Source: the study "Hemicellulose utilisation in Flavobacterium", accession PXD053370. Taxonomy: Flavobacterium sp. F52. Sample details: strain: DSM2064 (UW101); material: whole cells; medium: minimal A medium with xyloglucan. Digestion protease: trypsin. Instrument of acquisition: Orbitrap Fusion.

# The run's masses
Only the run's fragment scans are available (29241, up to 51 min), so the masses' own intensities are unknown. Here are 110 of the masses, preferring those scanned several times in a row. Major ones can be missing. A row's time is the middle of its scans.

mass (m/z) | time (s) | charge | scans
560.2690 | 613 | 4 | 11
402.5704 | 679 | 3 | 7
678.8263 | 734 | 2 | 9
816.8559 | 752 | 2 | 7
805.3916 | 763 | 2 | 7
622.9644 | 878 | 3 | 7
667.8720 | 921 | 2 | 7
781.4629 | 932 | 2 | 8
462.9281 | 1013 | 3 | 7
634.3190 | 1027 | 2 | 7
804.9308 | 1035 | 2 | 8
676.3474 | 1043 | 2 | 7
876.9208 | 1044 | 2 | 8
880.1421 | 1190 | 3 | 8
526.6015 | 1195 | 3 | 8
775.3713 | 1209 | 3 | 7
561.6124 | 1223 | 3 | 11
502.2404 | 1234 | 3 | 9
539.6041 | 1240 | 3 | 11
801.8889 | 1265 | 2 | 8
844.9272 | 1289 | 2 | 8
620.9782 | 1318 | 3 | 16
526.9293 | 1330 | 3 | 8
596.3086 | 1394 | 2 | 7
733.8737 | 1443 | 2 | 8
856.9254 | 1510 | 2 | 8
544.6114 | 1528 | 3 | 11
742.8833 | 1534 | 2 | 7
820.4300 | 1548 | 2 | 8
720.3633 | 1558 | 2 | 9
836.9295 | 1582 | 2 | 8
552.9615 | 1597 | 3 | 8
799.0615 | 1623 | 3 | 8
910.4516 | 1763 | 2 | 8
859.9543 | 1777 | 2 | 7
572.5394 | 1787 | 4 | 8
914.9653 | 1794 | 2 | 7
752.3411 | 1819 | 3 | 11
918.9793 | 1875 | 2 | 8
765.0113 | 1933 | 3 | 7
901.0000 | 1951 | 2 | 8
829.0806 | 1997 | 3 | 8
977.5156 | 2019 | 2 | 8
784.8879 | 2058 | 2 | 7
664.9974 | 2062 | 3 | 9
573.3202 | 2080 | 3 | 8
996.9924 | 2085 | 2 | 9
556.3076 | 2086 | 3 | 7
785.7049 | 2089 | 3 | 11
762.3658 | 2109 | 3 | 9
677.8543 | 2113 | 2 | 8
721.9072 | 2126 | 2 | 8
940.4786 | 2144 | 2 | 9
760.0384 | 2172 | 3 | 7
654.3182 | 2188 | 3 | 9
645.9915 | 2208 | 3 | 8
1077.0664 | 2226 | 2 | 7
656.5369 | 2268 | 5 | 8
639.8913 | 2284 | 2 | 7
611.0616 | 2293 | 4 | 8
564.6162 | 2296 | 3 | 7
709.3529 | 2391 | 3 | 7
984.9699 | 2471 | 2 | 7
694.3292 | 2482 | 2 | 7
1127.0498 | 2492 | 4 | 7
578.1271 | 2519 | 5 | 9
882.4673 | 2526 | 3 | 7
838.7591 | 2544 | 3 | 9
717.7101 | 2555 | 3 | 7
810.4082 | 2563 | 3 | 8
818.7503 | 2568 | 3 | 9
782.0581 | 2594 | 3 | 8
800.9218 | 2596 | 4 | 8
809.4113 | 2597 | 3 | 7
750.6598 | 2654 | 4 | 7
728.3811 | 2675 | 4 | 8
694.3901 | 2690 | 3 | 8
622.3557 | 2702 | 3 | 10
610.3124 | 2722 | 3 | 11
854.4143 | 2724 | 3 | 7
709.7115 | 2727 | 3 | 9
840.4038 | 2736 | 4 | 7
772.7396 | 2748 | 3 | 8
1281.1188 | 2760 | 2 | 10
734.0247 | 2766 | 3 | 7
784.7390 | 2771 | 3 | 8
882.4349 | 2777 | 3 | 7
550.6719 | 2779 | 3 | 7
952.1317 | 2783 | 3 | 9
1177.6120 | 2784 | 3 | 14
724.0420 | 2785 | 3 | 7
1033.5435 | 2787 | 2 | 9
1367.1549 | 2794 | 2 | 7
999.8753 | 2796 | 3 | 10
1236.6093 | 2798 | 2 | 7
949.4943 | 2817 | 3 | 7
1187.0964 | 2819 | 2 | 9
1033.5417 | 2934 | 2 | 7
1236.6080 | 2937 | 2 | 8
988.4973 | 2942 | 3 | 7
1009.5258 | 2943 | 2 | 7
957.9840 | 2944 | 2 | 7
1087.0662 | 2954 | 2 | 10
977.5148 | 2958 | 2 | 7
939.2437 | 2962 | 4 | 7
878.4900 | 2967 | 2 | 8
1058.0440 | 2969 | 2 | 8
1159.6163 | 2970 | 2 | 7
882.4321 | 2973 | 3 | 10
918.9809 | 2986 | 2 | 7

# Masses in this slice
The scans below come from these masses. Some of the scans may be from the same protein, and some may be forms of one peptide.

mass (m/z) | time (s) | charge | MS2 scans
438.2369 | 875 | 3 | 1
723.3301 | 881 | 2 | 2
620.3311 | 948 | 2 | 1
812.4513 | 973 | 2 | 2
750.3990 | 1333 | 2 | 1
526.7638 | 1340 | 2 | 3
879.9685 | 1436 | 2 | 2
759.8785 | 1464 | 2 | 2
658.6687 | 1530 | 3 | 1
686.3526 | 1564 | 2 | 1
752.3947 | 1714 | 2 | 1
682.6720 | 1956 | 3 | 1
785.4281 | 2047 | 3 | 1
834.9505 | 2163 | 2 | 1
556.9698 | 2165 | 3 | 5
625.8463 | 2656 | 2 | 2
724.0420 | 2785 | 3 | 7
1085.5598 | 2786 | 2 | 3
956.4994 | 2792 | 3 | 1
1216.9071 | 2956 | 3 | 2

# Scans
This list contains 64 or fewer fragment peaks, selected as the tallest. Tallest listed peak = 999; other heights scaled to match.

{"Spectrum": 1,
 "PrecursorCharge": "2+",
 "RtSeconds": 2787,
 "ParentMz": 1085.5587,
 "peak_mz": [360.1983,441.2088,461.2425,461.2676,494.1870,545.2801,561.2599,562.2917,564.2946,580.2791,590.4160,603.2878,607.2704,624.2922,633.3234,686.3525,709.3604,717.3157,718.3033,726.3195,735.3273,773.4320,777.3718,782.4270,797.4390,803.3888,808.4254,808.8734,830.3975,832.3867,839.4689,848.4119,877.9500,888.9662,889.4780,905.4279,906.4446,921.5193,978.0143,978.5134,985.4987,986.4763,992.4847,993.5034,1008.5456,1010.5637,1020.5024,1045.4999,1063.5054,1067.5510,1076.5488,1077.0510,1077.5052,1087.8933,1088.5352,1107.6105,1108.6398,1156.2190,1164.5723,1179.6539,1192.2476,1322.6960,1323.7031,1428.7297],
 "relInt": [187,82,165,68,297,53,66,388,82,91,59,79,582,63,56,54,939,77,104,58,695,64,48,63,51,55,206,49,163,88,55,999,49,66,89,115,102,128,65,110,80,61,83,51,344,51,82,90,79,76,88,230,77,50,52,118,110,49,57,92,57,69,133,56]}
Top hit: SQYDIQLGSAVSLVFTTANR [secure, 99%]
Ion assignments:
* 360.1983 = y3
* 461.2425 = y4
* 494.1870 = b4
* 562.2917 = y5
* 607.2704 = b5
* 709.3604 = y6
* 717.3157 = b6-18
* 718.3033 = b6-17
* 735.3273 = b6
* 782.4270 = y15(2+)
* 808.4254 = y7
* 830.3975 = b7-18
* 848.4119 = b7
* 905.4279 = b8
* 921.5193 = y8
* 978.0143 = y18(2+)
* 978.5134 = y18(2+)+i
* 1008.5456 = y9
* 1045.4999 = b10-18
* 1063.5054 = b10
* 1076.5488 = precursor-18(2+)
* 1077.0510 = precursor-17(2+)
* 1107.6105 = y10
* 1322.6960 = y13

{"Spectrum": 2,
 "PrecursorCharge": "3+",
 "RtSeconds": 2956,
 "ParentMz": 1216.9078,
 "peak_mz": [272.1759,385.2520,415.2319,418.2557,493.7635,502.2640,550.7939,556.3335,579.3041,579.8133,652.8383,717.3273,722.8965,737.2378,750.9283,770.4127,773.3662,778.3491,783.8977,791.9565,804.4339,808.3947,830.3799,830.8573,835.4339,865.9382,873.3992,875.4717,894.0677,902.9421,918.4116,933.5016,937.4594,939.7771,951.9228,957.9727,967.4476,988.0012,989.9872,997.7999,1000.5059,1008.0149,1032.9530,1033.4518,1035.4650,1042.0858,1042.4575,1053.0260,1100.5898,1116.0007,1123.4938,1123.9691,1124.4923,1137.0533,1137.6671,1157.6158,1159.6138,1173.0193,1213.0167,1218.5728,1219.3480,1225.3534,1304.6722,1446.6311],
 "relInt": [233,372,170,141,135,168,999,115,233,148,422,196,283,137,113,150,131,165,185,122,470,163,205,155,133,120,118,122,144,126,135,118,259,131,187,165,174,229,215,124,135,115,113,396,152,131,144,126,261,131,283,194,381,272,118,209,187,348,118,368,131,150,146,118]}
Top hit: ITAEYNFQYANMTEVGSYYVFGPQAGGYAALPR [probable, 90%]
Ion assignments:
* 385.2520 = y3
* 502.2640 = y10(2+)
* 550.7939 = y11(2+)
* 579.3041 = y12(2+)
* 652.8383 = y13(2+)
* 783.8977 = y15(2+)
* 804.4339 = y8
* 875.4717 = y9
* 937.4594 = y18(2+)
* 967.4476 = b8
* 1100.5898 = y11
* 1157.6158 = y12
* 1304.6722 = y13
* 1446.6311 = b12

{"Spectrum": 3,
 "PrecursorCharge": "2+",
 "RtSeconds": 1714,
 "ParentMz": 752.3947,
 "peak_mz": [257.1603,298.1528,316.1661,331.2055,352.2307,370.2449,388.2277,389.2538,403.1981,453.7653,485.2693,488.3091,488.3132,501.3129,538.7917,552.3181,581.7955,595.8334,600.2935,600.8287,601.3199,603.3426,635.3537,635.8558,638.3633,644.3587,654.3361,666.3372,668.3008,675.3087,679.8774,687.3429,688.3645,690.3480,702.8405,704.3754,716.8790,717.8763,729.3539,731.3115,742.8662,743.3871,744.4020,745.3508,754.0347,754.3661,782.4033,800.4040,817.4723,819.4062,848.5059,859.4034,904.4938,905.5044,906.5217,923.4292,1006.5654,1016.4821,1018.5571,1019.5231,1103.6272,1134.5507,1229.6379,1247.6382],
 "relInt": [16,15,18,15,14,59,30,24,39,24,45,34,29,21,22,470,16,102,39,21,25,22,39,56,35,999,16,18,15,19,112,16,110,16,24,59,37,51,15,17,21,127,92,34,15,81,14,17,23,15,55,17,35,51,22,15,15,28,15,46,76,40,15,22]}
Top hit: AGKLDDSITDVIEK [secure, 99%]
Ion assignments:
* 257.1603 = b3
* 352.2307 = b4-18
* 370.2449 = b4
* 485.2693 = b5
* 488.3091 = y4
* 600.2935 = b6
* 603.3426 = y5
* 687.3429 = b7
* 688.3645 = y12(2+)
* 704.3754 = y6
* 716.8790 = y13(2+)
* 743.3871 = precursor-18(2+)
* 782.4033 = b8-18
* 800.4040 = b8
* 817.4723 = y7
* 904.4938 = y8
* 1016.4821 = b10
* 1019.5231 = y9
* 1134.5507 = y10
* 1229.6379 = y11-18
* 1247.6382 = y11

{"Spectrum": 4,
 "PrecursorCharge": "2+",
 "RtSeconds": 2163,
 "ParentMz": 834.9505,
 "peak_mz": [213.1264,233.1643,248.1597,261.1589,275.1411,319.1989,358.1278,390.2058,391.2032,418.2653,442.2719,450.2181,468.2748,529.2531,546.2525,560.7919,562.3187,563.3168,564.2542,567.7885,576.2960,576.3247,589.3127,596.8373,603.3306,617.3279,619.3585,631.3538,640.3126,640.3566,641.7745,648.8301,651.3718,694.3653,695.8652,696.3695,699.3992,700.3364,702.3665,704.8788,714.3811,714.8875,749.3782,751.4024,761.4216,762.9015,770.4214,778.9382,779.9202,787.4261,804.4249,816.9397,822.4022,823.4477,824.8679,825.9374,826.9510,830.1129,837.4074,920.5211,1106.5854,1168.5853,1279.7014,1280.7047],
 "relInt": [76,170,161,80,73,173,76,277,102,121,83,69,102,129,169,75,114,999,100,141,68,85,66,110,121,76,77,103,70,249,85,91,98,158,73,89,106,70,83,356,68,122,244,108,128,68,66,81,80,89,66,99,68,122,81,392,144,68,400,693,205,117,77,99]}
Top hit: FIESSGKPFLPFATK [secure, 99%]
Ion assignments:
* 233.1643 = a2
* 248.1597 = y2
* 261.1589 = b2
* 319.1989 = y3
* 390.2058 = b3
* 546.2525 = b5-18
* 563.3168 = y5
* 596.8373 = y11(2+)
* 631.3538 = y12-18(2+)
* 640.3566 = y12(2+)
* 695.8652 = y13-18(2+)
* 696.3695 = y13-17(2+)
* 702.3665 = b13-18(2+)
* 704.8788 = y13(2+)
* 749.3782 = b7
* 761.4216 = y14(2+)
* 825.9374 = precursor-18(2+)
* 920.5211 = y8
* 1106.5854 = b10
* 1279.7014 = y12
* 1280.7047 = y12+i

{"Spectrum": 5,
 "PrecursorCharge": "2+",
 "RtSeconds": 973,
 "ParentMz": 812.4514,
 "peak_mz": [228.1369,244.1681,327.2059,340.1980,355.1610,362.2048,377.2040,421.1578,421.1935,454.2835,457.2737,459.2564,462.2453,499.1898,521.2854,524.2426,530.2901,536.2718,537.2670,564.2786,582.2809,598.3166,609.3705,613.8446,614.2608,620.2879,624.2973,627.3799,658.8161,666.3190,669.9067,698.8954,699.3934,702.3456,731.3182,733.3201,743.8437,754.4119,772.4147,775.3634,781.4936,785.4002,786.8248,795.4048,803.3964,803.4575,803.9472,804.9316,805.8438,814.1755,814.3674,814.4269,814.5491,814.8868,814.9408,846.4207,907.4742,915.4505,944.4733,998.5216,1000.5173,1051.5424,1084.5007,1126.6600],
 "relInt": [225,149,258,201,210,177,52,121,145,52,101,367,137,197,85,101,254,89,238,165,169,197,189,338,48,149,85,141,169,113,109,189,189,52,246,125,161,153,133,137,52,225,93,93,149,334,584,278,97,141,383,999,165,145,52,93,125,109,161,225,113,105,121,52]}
Top hit: VQVATKPQEIAPGGTK [secure, 99%]
Ion assignments:
* 228.1369 = b2
* 327.2059 = b3
* 355.1610 = int PQE
* 362.2048 = y4
* 459.2564 = y5
* 530.2901 = y6
* 609.3705 = b6-18
* 613.8446 = y12(2+)
* 627.3799 = b6
* 698.8954 = y14(2+)
* 699.3934 = y14(2+)+i
* 754.4119 = y8-18
* 772.4147 = y8
* 803.4575 = precursor-18(2+)
* 803.9472 = precursor-17(2+)

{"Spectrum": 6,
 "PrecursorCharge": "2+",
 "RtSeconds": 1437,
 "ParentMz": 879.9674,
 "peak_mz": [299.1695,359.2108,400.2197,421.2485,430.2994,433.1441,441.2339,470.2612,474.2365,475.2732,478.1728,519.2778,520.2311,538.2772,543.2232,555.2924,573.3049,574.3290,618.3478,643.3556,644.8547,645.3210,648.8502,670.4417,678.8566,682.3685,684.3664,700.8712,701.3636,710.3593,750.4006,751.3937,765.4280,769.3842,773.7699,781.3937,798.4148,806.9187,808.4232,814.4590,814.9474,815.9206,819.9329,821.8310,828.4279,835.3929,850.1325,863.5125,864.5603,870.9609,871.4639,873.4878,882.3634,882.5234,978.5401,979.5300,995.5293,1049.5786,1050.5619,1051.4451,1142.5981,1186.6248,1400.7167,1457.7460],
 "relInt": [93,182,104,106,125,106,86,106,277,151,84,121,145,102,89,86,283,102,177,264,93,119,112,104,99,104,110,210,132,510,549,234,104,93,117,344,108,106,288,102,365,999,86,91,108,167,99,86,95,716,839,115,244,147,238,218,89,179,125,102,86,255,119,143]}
Top hit: MKVDVHAVNFTVDRK [secure, 99%]
Ion assignments:
* 359.2108 = b3
* 474.2365 = b4
* 555.2924 = b5-18
* 573.3049 = b5
* 618.3478 = y5
* 643.3556 = y11(2+)
* 682.3685 = a6
* 700.8712 = y12(2+)
* 710.3593 = b6
* 750.4006 = y13(2+)
* 765.4280 = y6
* 781.3937 = b7
* 798.4148 = b14-17(2+)
* 806.9187 = b14(2+)
* 814.4590 = y14(2+)
* 870.9609 = precursor-18(2+)
* 871.4639 = precursor-17(2+)
* 978.5401 = y8
* 1049.5786 = y9
* 1186.6248 = y10
* 1400.7167 = y12

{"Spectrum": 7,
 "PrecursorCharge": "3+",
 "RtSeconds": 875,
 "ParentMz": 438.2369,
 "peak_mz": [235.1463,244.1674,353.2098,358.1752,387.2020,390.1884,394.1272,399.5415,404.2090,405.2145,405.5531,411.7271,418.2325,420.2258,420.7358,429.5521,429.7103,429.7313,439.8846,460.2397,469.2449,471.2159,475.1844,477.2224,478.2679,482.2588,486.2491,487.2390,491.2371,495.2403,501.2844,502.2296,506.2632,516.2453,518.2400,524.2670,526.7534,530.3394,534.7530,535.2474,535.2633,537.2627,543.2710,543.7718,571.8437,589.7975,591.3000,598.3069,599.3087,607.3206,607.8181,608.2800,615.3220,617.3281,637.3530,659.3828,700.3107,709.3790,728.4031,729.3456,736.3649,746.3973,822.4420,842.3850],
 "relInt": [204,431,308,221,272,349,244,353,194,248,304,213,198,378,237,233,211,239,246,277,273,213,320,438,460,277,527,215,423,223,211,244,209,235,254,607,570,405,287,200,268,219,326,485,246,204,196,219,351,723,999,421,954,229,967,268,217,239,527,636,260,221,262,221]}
Top hit: VKNDQLHFSPK [secure, 99%]
Ion assignments:
* 244.1674 = y2
* 405.2145 = y10(3+)
* 405.5531 = y10(3+)+i
* 418.2325 = b7(2+)
* 420.2258 = y7-17(2+)
* 471.2159 = int NDQL
* 478.2679 = y4
* 486.2491 = y8(2+)
* 526.7534 = b9-17(2+)
* 534.7530 = y9-17(2+)
* 543.2710 = y9(2+)
* 598.3069 = y5-17
* 607.3206 = y10(2+)
* 607.8181 = y10(2+)+i
* 615.3220 = y5
* 728.4031 = y6

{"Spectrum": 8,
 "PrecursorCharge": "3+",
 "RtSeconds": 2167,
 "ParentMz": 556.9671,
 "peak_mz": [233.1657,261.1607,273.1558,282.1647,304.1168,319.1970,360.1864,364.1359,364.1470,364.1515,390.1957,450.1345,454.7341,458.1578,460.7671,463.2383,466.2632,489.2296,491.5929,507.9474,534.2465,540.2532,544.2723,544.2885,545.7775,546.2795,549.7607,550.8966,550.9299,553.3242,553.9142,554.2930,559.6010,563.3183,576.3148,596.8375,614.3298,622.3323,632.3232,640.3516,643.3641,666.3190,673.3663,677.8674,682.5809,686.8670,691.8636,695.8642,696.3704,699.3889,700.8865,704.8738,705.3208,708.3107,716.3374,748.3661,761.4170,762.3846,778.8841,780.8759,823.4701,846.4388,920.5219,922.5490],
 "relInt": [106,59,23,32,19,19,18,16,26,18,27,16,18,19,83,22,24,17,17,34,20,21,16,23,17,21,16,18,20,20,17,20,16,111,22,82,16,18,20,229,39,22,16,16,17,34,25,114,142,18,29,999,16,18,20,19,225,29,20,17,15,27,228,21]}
The same neutral mass as scan 4, in a different charge state and at about the same time. Recurring here: that scan's b3, y3, y5, y8, y11(2+), y12(2+), y13(2+) and y14(2+).
Top hit: FIESSGKPFLPFATK [secure, 99%]
Ion assignments:
* 233.1657 = a2
* 261.1607 = b2
* 273.1558 = y5-18(2+)
* 282.1647 = y5(2+)
* 319.1970 = y3
* 360.1864 = int SSGK
* 390.1957 = b3
* 460.7671 = y8(2+)
* 466.2632 = y4
* 507.9474 = y14(3+)
* 553.3242 = y10(2+)
* 563.3183 = y5
* 596.8375 = y11(2+)
* 640.3516 = y12(2+)
* 673.3663 = int PFLPFA
* 695.8642 = y13-18(2+)
* 696.3704 = y13-17(2+)
* 704.8738 = y13(2+)
* 761.4170 = y14(2+)
* 823.4701 = y7
* 846.4388 = b8
* 920.5219 = y8

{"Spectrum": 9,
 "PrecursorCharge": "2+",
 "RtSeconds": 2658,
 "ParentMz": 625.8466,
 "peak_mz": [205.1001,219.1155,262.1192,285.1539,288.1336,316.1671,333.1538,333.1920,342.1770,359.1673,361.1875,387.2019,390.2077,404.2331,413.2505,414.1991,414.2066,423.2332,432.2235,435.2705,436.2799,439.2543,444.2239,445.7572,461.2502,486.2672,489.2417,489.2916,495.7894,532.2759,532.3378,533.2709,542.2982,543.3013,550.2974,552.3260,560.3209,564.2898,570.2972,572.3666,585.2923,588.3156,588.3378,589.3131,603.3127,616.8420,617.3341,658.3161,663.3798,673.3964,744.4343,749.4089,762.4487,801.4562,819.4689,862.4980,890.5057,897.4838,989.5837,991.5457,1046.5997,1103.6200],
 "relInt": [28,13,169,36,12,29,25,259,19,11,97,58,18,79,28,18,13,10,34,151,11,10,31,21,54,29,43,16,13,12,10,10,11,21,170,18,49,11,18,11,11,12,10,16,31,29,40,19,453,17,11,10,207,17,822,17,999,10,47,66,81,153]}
Top hit: FGGVAGVLDFLR [secure, 99%]
Ion assignments:
* 205.1001 = b2
* 262.1192 = b3
* 285.1539 = int GGVA
* 333.1920 = a4
* 361.1875 = b4
* 414.2066 = b5-18
* 432.2235 = b5
* 435.2705 = y3
* 445.7572 = y8(2+)
* 461.2502 = a6
* 489.2417 = b6
* 533.2709 = y4-17
* 543.3013 = y11-18(2+)
* 550.2974 = y4
* 560.3209 = a7
* 570.2972 = b7-18
* 588.3156 = b7
* 616.8420 = precursor-18(2+)
* 617.3341 = precursor-17(2+)
* 663.3798 = y5
* 744.4343 = y6-18
* 762.4487 = y6
* 801.4562 = y7-18
* 819.4689 = y7
* 890.5057 = y8
* 989.5837 = y9
* 1046.5997 = y10
* 1103.6200 = y11

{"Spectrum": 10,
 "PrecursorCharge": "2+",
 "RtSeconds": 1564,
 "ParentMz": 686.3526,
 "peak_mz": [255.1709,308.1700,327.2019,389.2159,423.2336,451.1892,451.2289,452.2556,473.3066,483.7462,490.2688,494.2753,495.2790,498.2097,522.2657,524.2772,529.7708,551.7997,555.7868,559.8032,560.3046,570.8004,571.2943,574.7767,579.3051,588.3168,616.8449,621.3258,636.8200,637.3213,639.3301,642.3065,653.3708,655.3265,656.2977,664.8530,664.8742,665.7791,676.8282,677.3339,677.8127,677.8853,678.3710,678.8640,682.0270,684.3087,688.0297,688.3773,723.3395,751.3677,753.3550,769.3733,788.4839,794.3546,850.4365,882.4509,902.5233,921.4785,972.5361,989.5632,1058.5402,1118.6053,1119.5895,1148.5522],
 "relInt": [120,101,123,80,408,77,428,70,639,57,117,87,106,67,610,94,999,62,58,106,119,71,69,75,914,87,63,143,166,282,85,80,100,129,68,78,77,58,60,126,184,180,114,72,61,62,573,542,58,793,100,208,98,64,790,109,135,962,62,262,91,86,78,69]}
Top hit: VDVHAVNFTVDR [secure, 99%]
Ion assignments:
* 308.1700 = int VHA
* 389.2159 = y3
* 423.2336 = a4
* 451.2289 = b4
* 483.7462 = b9-17(2+)
* 490.2688 = y4
* 522.2657 = b5
* 529.7708 = y9(2+)
* 570.8004 = y10-17(2+)
* 579.3051 = y10(2+)
* 621.3258 = b6
* 636.8200 = y11(2+)
* 637.3213 = y5
* 751.3677 = y6
* 850.4365 = y7
* 882.4509 = b8
* 921.4785 = y8
* 1058.5402 = y9

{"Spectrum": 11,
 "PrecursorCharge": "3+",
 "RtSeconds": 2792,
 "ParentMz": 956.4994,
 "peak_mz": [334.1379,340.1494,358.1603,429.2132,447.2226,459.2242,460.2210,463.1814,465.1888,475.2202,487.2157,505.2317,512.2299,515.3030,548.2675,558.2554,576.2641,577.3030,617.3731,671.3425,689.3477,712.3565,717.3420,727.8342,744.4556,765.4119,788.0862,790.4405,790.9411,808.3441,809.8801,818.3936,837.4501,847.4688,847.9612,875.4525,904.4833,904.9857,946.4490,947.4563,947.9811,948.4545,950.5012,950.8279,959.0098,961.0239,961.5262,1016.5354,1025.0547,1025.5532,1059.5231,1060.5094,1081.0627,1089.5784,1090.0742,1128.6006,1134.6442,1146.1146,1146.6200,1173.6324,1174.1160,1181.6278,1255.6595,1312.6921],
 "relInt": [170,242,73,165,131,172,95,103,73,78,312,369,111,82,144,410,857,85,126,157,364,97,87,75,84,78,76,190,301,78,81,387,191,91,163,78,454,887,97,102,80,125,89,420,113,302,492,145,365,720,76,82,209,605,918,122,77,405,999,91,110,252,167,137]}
Top hit: EIDFALEQINNPSYVFEILNELKK with an M+1 precursor [favoured, 65%] / EIDFALEQIDNPSYVFEIVKELKK [outside chance, 20%]
More than one sequence is compatible with the scan.
Ion assignments for the leading candidate:
* 334.1379 = int DFA
* 340.1494 = b3-18
* 358.1603 = b3
* 447.2226 = int IDFA
* 487.2157 = b4-18
* 505.2317 = b4
* 548.2675 = a5
* 558.2554 = b5-18
* 576.2641 = b5
* 671.3425 = b6-18
* 689.3477 = b6
* 744.4556 = y6
* 790.4405 = y13(2+)
* 790.9411 = y13(2+)+i
* 818.3936 = b7
* 847.4688 = y14(2+)
* 875.4525 = y22(3+)
* 904.4833 = y15(2+)
* 904.9857 = y15(2+)+i
* 946.4490 = b8
* 947.4563 = b8+i
* 950.5012 = precursor-17(3+)
* 950.8279 = precursor-17(3+)+i
* 961.0239 = y16(2+)
* 961.5262 = y16(2+)+i
* 1016.5354 = y17-17(2+)
* 1025.0547 = y17(2+)
* 1025.5532 = y17(2+)+i
* 1059.5231 = b9
* 1081.0627 = y18-17(2+)
* 1089.5784 = y18(2+)
* 1090.0742 = y18(2+)+i
* 1146.1146 = y19(2+)
* 1146.6200 = y19(2+)+i
* 1181.6278 = y20(2+)
* 1312.6921 = y22(2+)

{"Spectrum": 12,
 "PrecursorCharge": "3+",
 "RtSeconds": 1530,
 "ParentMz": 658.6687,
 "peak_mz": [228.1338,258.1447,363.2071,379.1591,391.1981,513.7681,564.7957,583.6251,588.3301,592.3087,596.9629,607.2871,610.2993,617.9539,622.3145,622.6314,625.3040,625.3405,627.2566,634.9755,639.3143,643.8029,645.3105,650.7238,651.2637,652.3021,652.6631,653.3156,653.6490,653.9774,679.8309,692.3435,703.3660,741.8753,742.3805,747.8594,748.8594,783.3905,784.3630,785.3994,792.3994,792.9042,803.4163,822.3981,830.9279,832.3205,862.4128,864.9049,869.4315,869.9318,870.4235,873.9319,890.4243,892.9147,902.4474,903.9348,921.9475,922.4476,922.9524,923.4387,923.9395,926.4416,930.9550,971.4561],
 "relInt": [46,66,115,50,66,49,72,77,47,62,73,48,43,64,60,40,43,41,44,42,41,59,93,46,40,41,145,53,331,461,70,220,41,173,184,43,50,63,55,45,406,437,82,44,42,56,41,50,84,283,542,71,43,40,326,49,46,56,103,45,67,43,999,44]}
Top hit: IGGYTVSLNHENTLAGAEK [probable, 90%]
Ion assignments:
* 228.1338 = b3
* 258.1447 = y2-18
* 379.1591 = int GGYT
* 391.1981 = b4
* 588.3301 = y6
* 652.6631 = precursor-18(3+)
* 692.3435 = y13(2+)
* 741.8753 = y14(2+)
* 742.3805 = y14(2+)+i
* 783.3905 = y15-18(2+)
* 792.3994 = y15(2+)
* 792.9042 = y15(2+)+i
* 803.4163 = y8
* 873.9319 = y16(2+)
* 902.4474 = y17(2+)
* 921.9475 = y18-18(2+)
* 922.4476 = y18-17(2+)
* 922.9524 = y18-17(2+)+i
* 930.9550 = y18(2+)

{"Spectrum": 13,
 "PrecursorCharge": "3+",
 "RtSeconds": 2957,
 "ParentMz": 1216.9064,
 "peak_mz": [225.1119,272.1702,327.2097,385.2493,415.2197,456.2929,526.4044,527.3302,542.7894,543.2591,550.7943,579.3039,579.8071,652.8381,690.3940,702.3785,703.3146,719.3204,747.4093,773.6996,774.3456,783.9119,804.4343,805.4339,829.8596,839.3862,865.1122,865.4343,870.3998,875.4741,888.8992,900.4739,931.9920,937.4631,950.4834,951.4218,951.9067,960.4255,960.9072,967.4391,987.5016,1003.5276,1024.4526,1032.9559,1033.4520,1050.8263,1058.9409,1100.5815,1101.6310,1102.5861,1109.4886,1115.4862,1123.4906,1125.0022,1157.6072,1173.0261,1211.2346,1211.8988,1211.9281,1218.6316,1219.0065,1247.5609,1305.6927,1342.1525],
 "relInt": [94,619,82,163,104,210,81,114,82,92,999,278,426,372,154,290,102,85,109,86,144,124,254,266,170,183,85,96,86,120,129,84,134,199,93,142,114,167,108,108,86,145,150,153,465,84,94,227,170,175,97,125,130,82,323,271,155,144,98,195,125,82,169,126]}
Same precursor as scan 2 and at about the same time. Shared peaks include scan 2's y9, y11, y11(2+), y12, y12(2+), y13(2+), y15(2+) and y18(2+).
Top hit: ITAEYNFQYANMTEVGSYYVFGPQAGGYAALPR [secure, 99%]
Ion assignments:
* 272.1702 = y2
* 385.2493 = y3
* 415.2197 = b4
* 456.2929 = y4
* 527.3302 = y5
* 550.7943 = y11(2+)
* 579.3039 = y12(2+)
* 652.8381 = y13(2+)
* 690.3940 = y6
* 702.3785 = y14(2+)
* 747.4093 = y7
* 783.9119 = y15(2+)
* 804.4343 = y8
* 839.3862 = b7
* 865.4343 = y16(2+)
* 875.4741 = y9
* 937.4631 = y18(2+)
* 967.4391 = b8
* 1003.5276 = y10
* 1100.5815 = y11
* 1157.6072 = y12
* 1211.2346 = precursor-17(3+)

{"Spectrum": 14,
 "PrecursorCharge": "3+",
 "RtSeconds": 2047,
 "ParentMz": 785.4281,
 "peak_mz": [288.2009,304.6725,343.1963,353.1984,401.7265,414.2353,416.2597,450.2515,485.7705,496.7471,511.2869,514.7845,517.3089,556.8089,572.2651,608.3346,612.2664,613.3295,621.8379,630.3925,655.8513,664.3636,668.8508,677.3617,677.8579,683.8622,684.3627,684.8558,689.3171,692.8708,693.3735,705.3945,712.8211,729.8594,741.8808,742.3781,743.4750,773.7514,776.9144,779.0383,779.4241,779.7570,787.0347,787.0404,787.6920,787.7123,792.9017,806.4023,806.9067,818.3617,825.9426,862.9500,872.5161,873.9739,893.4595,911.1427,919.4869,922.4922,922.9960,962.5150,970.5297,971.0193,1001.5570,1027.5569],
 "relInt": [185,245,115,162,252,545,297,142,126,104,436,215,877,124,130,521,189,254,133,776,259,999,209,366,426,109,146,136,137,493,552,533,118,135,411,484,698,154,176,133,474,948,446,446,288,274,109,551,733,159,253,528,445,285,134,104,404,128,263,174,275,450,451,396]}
Top hit: KDVAPPPPPAGPTQEELLTQIR [secure, 99%]
Ion assignments:
* 288.2009 = y2
* 304.6725 = b6(2+)
* 343.1963 = b3
* 353.1984 = b7(2+)
* 401.7265 = b8(2+)
* 414.2353 = b4
* 416.2597 = y3
* 450.2515 = b9(2+)
* 485.7705 = b10(2+)
* 511.2869 = b5
* 517.3089 = y4
* 608.3346 = b6
* 613.3295 = b13(2+)
* 630.3925 = y5
* 655.8513 = y11-17(2+)
* 664.3636 = y11(2+)
* 668.8508 = b14-17(2+)
* 677.3617 = b14(2+)
* 677.8579 = b14(2+)+i
* 683.8622 = y12-18(2+)
* 684.3627 = y12-17(2+)
* 692.8708 = y12(2+)
* 693.3735 = y12(2+)+i
* 705.3945 = b7
* 741.8808 = b15(2+)
* 742.3781 = b15(2+)+i
* 743.4750 = y6
* 776.9144 = y14(2+)
* 779.4241 = precursor-18(3+)
* 779.7570 = precursor-17(3+)
* 806.4023 = b16(2+)
* 806.9067 = b16(2+)+i
* 862.9500 = b17(2+)
* 872.5161 = y7
* 873.9739 = y16(2+)
* 919.4869 = b18(2+)
* 922.4922 = y17(2+)
* 922.9960 = y17(2+)+i
* 962.5150 = y18-17(2+)
* 970.5297 = b10
* 971.0193 = y18(2+)
* 1001.5570 = y8
* 1027.5569 = b11

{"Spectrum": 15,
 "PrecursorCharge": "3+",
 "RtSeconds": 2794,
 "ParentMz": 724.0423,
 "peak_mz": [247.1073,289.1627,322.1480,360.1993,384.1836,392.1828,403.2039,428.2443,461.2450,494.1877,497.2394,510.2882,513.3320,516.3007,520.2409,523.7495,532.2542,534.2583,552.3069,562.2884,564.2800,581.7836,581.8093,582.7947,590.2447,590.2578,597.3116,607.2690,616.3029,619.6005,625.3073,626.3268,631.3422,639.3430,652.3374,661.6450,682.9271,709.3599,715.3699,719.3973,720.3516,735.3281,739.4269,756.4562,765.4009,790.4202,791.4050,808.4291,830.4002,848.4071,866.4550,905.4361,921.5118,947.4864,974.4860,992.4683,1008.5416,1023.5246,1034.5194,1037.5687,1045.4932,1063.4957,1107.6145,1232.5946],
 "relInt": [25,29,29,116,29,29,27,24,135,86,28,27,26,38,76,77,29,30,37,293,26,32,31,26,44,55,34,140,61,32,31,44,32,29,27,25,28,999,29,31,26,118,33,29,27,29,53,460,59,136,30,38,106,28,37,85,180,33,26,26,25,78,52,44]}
The same neutral mass as scan 1, at another charge and at about the same time. Recurring here: that scan's y3, y4, y5, y6, y7, y8, y9 and y10.
Top hit: SQYDIQLGSAVSLVFTTANR [secure, 99%]
Ion assignments:
* 289.1627 = y2
* 360.1993 = y3
* 392.1828 = int YDI
* 461.2450 = y4
* 494.1877 = b4
* 520.2409 = int QYDI
* 562.2884 = y5
* 590.2447 = b5-17
* 607.2690 = b5
* 709.3599 = y6
* 735.3281 = b6
* 790.4202 = y7-18
* 791.4050 = y7-17
* 808.4291 = y7
* 830.4002 = b7-18
* 848.4071 = b7
* 905.4361 = b8
* 921.5118 = y8
* 992.4683 = b9
* 1008.5416 = y9
* 1045.4932 = b10-18
* 1063.4957 = b10
* 1107.6145 = y10
* 1232.5946 = b12-17

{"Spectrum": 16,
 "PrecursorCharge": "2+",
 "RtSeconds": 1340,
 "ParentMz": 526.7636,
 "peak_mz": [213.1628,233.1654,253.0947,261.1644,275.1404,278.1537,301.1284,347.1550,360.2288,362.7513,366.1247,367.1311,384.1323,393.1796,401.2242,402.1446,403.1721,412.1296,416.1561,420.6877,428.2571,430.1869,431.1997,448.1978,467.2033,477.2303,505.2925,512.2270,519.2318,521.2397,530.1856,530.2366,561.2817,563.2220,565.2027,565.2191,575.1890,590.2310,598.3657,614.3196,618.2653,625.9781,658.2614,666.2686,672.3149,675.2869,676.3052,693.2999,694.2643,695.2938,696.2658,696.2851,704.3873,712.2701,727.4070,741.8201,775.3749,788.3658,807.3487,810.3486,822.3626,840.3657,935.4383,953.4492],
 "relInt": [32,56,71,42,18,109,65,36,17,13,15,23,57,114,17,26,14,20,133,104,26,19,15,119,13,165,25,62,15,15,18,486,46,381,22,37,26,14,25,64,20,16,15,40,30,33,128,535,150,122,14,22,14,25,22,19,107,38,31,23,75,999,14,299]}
Top hit: VLFYHDMK [secure, 99%]
Ion assignments:
* 213.1628 = b2
* 253.0947 = int HD
* 278.1537 = y2
* 301.1284 = int YH
* 347.1550 = y5(2+)
* 360.2288 = b3
* 384.1323 = int HDM
* 393.1796 = y3
* 416.1561 = int YHD
* 420.6877 = y6(2+)
* 448.1978 = int FYH
* 477.2303 = y7(2+)
* 512.2270 = y4-18
* 530.2366 = y4
* 561.2817 = int LFYH
* 563.2220 = int FYHD
* 675.2869 = y5-18
* 693.2999 = y5
* 775.3749 = b6
* 822.3626 = y6-18
* 840.3657 = y6
* 935.4383 = y7-18
* 953.4492 = y7

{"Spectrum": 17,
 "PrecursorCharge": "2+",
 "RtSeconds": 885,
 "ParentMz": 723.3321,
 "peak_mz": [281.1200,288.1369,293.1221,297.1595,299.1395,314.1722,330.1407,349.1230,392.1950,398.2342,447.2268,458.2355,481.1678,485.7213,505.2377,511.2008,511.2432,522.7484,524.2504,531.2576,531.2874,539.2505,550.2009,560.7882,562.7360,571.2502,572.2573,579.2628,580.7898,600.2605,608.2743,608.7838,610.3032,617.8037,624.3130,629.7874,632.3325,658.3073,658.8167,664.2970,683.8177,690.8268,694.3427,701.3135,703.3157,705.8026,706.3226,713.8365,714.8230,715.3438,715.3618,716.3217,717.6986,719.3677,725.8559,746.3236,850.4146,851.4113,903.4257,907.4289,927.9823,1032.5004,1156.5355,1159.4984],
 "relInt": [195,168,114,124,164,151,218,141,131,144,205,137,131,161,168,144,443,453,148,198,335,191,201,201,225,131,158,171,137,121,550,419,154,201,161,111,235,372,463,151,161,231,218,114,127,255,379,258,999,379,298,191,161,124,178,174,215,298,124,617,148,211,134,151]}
Top hit: MVGNHGMSTEINR [secure, 99%]
Ion assignments:
* 288.1369 = b3
* 522.7484 = y9(2+)
* 531.2874 = y4
* 571.2502 = y10-17(2+)
* 579.2628 = b11(2+)
* 608.2743 = y11(2+)
* 632.3325 = y5
* 714.8230 = precursor-17(2+)
* 719.3677 = y6
* 850.4146 = y7
* 907.4289 = y8

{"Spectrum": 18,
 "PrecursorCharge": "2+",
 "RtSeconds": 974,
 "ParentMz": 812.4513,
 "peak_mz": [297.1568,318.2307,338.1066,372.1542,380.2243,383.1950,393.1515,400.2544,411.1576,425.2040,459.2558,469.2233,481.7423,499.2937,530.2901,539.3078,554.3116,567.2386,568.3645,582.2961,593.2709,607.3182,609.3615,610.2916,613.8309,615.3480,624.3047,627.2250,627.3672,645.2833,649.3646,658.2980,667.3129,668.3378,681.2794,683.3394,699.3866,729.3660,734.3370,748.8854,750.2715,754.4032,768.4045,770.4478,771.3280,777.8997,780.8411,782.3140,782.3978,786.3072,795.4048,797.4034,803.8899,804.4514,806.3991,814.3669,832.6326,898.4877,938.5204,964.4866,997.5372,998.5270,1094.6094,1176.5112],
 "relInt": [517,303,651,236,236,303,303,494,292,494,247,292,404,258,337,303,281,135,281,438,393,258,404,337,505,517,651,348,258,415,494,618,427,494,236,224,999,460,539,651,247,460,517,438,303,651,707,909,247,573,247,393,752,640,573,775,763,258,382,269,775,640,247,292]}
The same precursor as scan 5 and at about the same time. Shared peaks include that scan's y5, y6 and y12(2+).
Top hit: VQVATKPQEIAPGGTK [probable, 90%]
Ion assignments:
* 380.2243 = b4-18
* 459.2558 = y5
* 499.2937 = b5
* 530.2901 = y6
* 539.3078 = b10-17(2+)
* 554.3116 = y11-18(2+)
* 609.3615 = b6-18
* 613.8309 = y12(2+)
* 649.3646 = y13(2+)
* 754.4032 = y8-18
* 997.5372 = y10
* 1094.6094 = b10

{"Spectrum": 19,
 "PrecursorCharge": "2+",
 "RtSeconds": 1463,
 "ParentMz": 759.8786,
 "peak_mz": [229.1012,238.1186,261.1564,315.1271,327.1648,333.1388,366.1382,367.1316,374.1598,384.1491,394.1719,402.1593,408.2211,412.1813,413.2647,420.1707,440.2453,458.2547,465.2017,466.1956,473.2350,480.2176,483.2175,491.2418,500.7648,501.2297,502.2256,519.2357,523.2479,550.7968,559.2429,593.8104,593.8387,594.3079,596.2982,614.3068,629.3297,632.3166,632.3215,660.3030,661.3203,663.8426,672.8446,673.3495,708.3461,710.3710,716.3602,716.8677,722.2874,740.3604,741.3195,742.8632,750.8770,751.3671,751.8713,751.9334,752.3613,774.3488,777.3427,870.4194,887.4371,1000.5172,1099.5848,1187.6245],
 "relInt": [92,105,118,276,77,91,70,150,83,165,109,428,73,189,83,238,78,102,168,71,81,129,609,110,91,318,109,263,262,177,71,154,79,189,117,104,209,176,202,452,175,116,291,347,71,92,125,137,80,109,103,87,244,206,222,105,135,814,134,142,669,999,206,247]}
Top hit: SSSASVLLNHDFNK [secure, 99%]
Ion assignments:
* 261.1564 = y2
* 315.1271 = b4-18
* 333.1388 = b4
* 367.1316 = int NHD
* 402.1593 = b5-18
* 408.2211 = y3
* 420.1707 = b5
* 480.2176 = int LNHD
* 491.2418 = a6
* 500.7648 = y8(2+)
* 501.2297 = b6-18
* 519.2357 = b6
* 523.2479 = y4
* 593.8104 = y10(2+)
* 594.3079 = y10(2+)+i
* 614.3068 = b7-18
* 629.3297 = y11(2+)
* 632.3215 = b7
* 660.3030 = y5
* 663.8426 = y12-18(2+)
* 672.8446 = y12(2+)
* 673.3495 = y12(2+)+i
* 716.3602 = y13(2+)
* 716.8677 = y13(2+)+i
* 750.8770 = precursor-18(2+)
* 751.3671 = precursor-17(2+)
* 751.8713 = precursor-17(2+)+i
* 774.3488 = y6
* 887.4371 = y7
* 1000.5172 = y8
* 1099.5848 = y9

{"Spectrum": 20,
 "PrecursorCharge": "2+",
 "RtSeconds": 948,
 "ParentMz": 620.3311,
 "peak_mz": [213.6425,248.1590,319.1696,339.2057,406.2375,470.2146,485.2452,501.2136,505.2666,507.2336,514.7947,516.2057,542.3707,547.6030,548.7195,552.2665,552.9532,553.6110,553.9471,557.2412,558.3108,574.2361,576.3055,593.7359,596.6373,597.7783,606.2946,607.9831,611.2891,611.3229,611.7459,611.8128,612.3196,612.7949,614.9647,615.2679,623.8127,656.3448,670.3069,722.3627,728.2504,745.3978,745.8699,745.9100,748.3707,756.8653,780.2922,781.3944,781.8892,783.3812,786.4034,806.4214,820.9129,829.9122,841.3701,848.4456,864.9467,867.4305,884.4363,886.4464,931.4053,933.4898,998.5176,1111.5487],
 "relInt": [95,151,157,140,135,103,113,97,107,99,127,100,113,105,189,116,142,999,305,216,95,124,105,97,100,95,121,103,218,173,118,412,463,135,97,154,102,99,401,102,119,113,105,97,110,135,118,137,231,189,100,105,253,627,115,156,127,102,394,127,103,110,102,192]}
Top hit: KNITIYDTSGK [secure, 99%]
Ion assignments:
* 339.2057 = b3-17
* 507.2336 = y5
* 611.3229 = precursor-18(2+)
* 611.8128 = precursor-17(2+)
* 612.3196 = precursor-17(2+)+i
* 670.3069 = y6
* 783.3812 = y7
* 848.4456 = b7
* 884.4363 = y8
* 1111.5487 = y10

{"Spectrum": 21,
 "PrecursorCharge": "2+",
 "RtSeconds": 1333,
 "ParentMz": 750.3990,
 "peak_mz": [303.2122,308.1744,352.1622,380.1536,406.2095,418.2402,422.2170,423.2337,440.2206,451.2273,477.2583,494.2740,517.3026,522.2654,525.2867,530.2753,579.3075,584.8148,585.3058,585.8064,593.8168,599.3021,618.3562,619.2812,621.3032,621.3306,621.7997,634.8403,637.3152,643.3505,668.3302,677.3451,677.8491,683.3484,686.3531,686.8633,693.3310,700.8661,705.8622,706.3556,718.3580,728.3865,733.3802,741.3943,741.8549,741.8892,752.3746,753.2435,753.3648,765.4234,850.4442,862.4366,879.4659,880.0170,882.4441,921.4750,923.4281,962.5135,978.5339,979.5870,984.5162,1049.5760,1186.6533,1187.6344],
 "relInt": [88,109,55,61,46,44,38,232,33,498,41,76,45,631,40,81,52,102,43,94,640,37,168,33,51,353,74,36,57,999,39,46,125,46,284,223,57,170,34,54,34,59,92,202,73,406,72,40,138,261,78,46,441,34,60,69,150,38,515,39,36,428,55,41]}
Against scan 10, the neutral mass is about 128.09 Da heavier. Recurring here: scan 10's b4, b5, b6 and b8. Moved by the same mass: that scan's y3 to 517.3026 (y4 here), y4 to 618.3562 (y5 here), y5 to 765.4234 (y6 here), y6 to 879.4659 (y7 here), y7 to 978.5339 (y8 here).
Top hit: VDVHAVNFTVDRK [secure, 99%]
Ion assignments:
* 303.2122 = y2
* 352.1622 = int DVH
* 418.2402 = y3
* 423.2337 = a4
* 451.2273 = b4
* 494.2740 = a5
* 517.3026 = y4
* 522.2654 = b5
* 525.2867 = y9(2+)
* 584.8148 = y10-18(2+)
* 585.3058 = y10-17(2+)
* 593.8168 = y10(2+)
* 599.3021 = b11(2+)
* 618.3562 = y5
* 621.3306 = b6
* 634.8403 = y11-17(2+)
* 643.3505 = y11(2+)
* 677.3451 = b12(2+)
* 700.8661 = y12(2+)
* 718.3580 = b7-17
* 741.3943 = precursor-18(2+)
* 741.8892 = precursor-17(2+)
* 765.4234 = y6
* 862.4366 = y7-17
* 879.4659 = y7
* 882.4441 = b8
* 978.5339 = y8
* 1049.5760 = y9

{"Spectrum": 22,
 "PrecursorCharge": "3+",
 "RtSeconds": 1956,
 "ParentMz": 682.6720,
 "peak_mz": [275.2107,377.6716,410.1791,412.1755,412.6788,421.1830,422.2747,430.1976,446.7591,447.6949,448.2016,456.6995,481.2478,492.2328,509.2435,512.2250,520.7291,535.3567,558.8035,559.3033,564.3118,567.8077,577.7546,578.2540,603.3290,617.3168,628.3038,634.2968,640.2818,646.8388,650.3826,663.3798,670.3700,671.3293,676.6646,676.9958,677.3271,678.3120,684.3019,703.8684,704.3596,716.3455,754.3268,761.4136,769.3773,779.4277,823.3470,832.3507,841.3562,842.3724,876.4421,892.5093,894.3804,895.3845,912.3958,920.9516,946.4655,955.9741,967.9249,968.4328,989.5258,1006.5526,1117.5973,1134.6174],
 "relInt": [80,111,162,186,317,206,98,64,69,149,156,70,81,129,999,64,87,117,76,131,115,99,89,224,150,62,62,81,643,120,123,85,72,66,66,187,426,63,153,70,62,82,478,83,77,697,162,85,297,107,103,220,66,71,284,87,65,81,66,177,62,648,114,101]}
Top hit: HASNVMNSAQNIEDIFKK [secure, 99%]
Ion assignments:
* 275.2107 = y2
* 377.6716 = b7(2+)
* 410.1791 = b4
* 412.1755 = b8-18(2+)
* 421.1830 = b8(2+)
* 422.2747 = y3
* 446.7591 = y7(2+)
* 447.6949 = b9-18(2+)
* 456.6995 = b9(2+)
* 481.2478 = a5
* 509.2435 = b5
* 512.2250 = b10-17(2+)
* 520.7291 = b10(2+)
* 535.3567 = y4
* 558.8035 = y9-18(2+)
* 559.3033 = y9-17(2+)
* 567.8077 = y9(2+)
* 577.7546 = b11(2+)
* 603.3290 = y10(2+)
* 634.2968 = b12(2+)
* 640.2818 = b6
* 646.8388 = y11(2+)
* 650.3826 = y5
* 676.6646 = precursor-18(3+)
* 676.9958 = precursor-17(3+)
* 677.3271 = precursor-17(3+)+i
* 703.8684 = y12(2+)
* 754.3268 = b7
* 761.4136 = y6-18
* 769.3773 = y13(2+)
* 779.4277 = y6
* 823.3470 = b8-18
* 841.3562 = b8
* 892.5093 = y7
* 894.3804 = b9-18
* 895.3845 = b9-17
* 912.3958 = b9
* 946.4655 = y17-17(2+)
* 989.5258 = y8-17
* 1006.5526 = y8
* 1117.5973 = y9-17
* 1134.6174 = y9

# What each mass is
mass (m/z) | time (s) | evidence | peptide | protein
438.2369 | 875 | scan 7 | VKNDQLHFSPK | Maltose phosphorylase (A0ABY0L7H0)
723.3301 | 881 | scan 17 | MVGNHGMSTEINR | -
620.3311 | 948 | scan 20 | KNITIYDTSGK | -
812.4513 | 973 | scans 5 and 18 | VQVATKPQEIAPGGTK | -
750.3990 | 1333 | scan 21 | VDVHAVNFTVDRK | yvyD
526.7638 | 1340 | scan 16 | VLFYHDMK | Metallo-beta-lactamase superfamily protein (A0AAC9CZ69)
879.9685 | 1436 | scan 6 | MKVDVHAVNFTVDRK | yvyD
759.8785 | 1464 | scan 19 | SSSASVLLNHDFNK | Iron complex outermembrane recepter protein (A0ABY0LK42)
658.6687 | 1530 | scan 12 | IGGYTVSLNHENTLAGAEK | Maltose phosphorylase (A0ABY0L7H0)
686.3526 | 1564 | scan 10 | VDVHAVNFTVDR | yvyD
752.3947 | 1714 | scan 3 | AGKLDDSITDVIEK | -
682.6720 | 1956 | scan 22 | HASNVMNSAQNIEDIFKK | -
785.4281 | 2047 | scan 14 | KDVAPPPPPAGPTQEELLTQIR | -
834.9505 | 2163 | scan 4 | FIESSGKPFLPFATK | -
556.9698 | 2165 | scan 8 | FIESSGKPFLPFATK | -
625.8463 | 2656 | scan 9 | FGGVAGVLDFLR | -
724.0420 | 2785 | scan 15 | SQYDIQLGSAVSLVFTTANR | -
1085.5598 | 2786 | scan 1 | SQYDIQLGSAVSLVFTTANR | -
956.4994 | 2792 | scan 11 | EIDFALEQINNPSYVFEILNELKK with an M+1 precursor (uncertain) | -
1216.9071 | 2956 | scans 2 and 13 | ITAEYNFQYANMTEVGSYYVFGPQAGGYAALPR | -

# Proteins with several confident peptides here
- Scans 6, 10 and 21: 3 peptides of Sigma 54 modulation protein/ribosomal protein S30EA (yvyD, A0A1G5KGU1, Flavobacterium anhuiense). These scans cover residues 1-15 of its 100 residues.
- Scans 7 and 12: 2 peptides of Maltose phosphorylase (SAMN02927916_0530, A0ABY0L7H0, Flavobacterium anhuiense). These scans cover residues 262-280 and 701-711 of its 767 residues.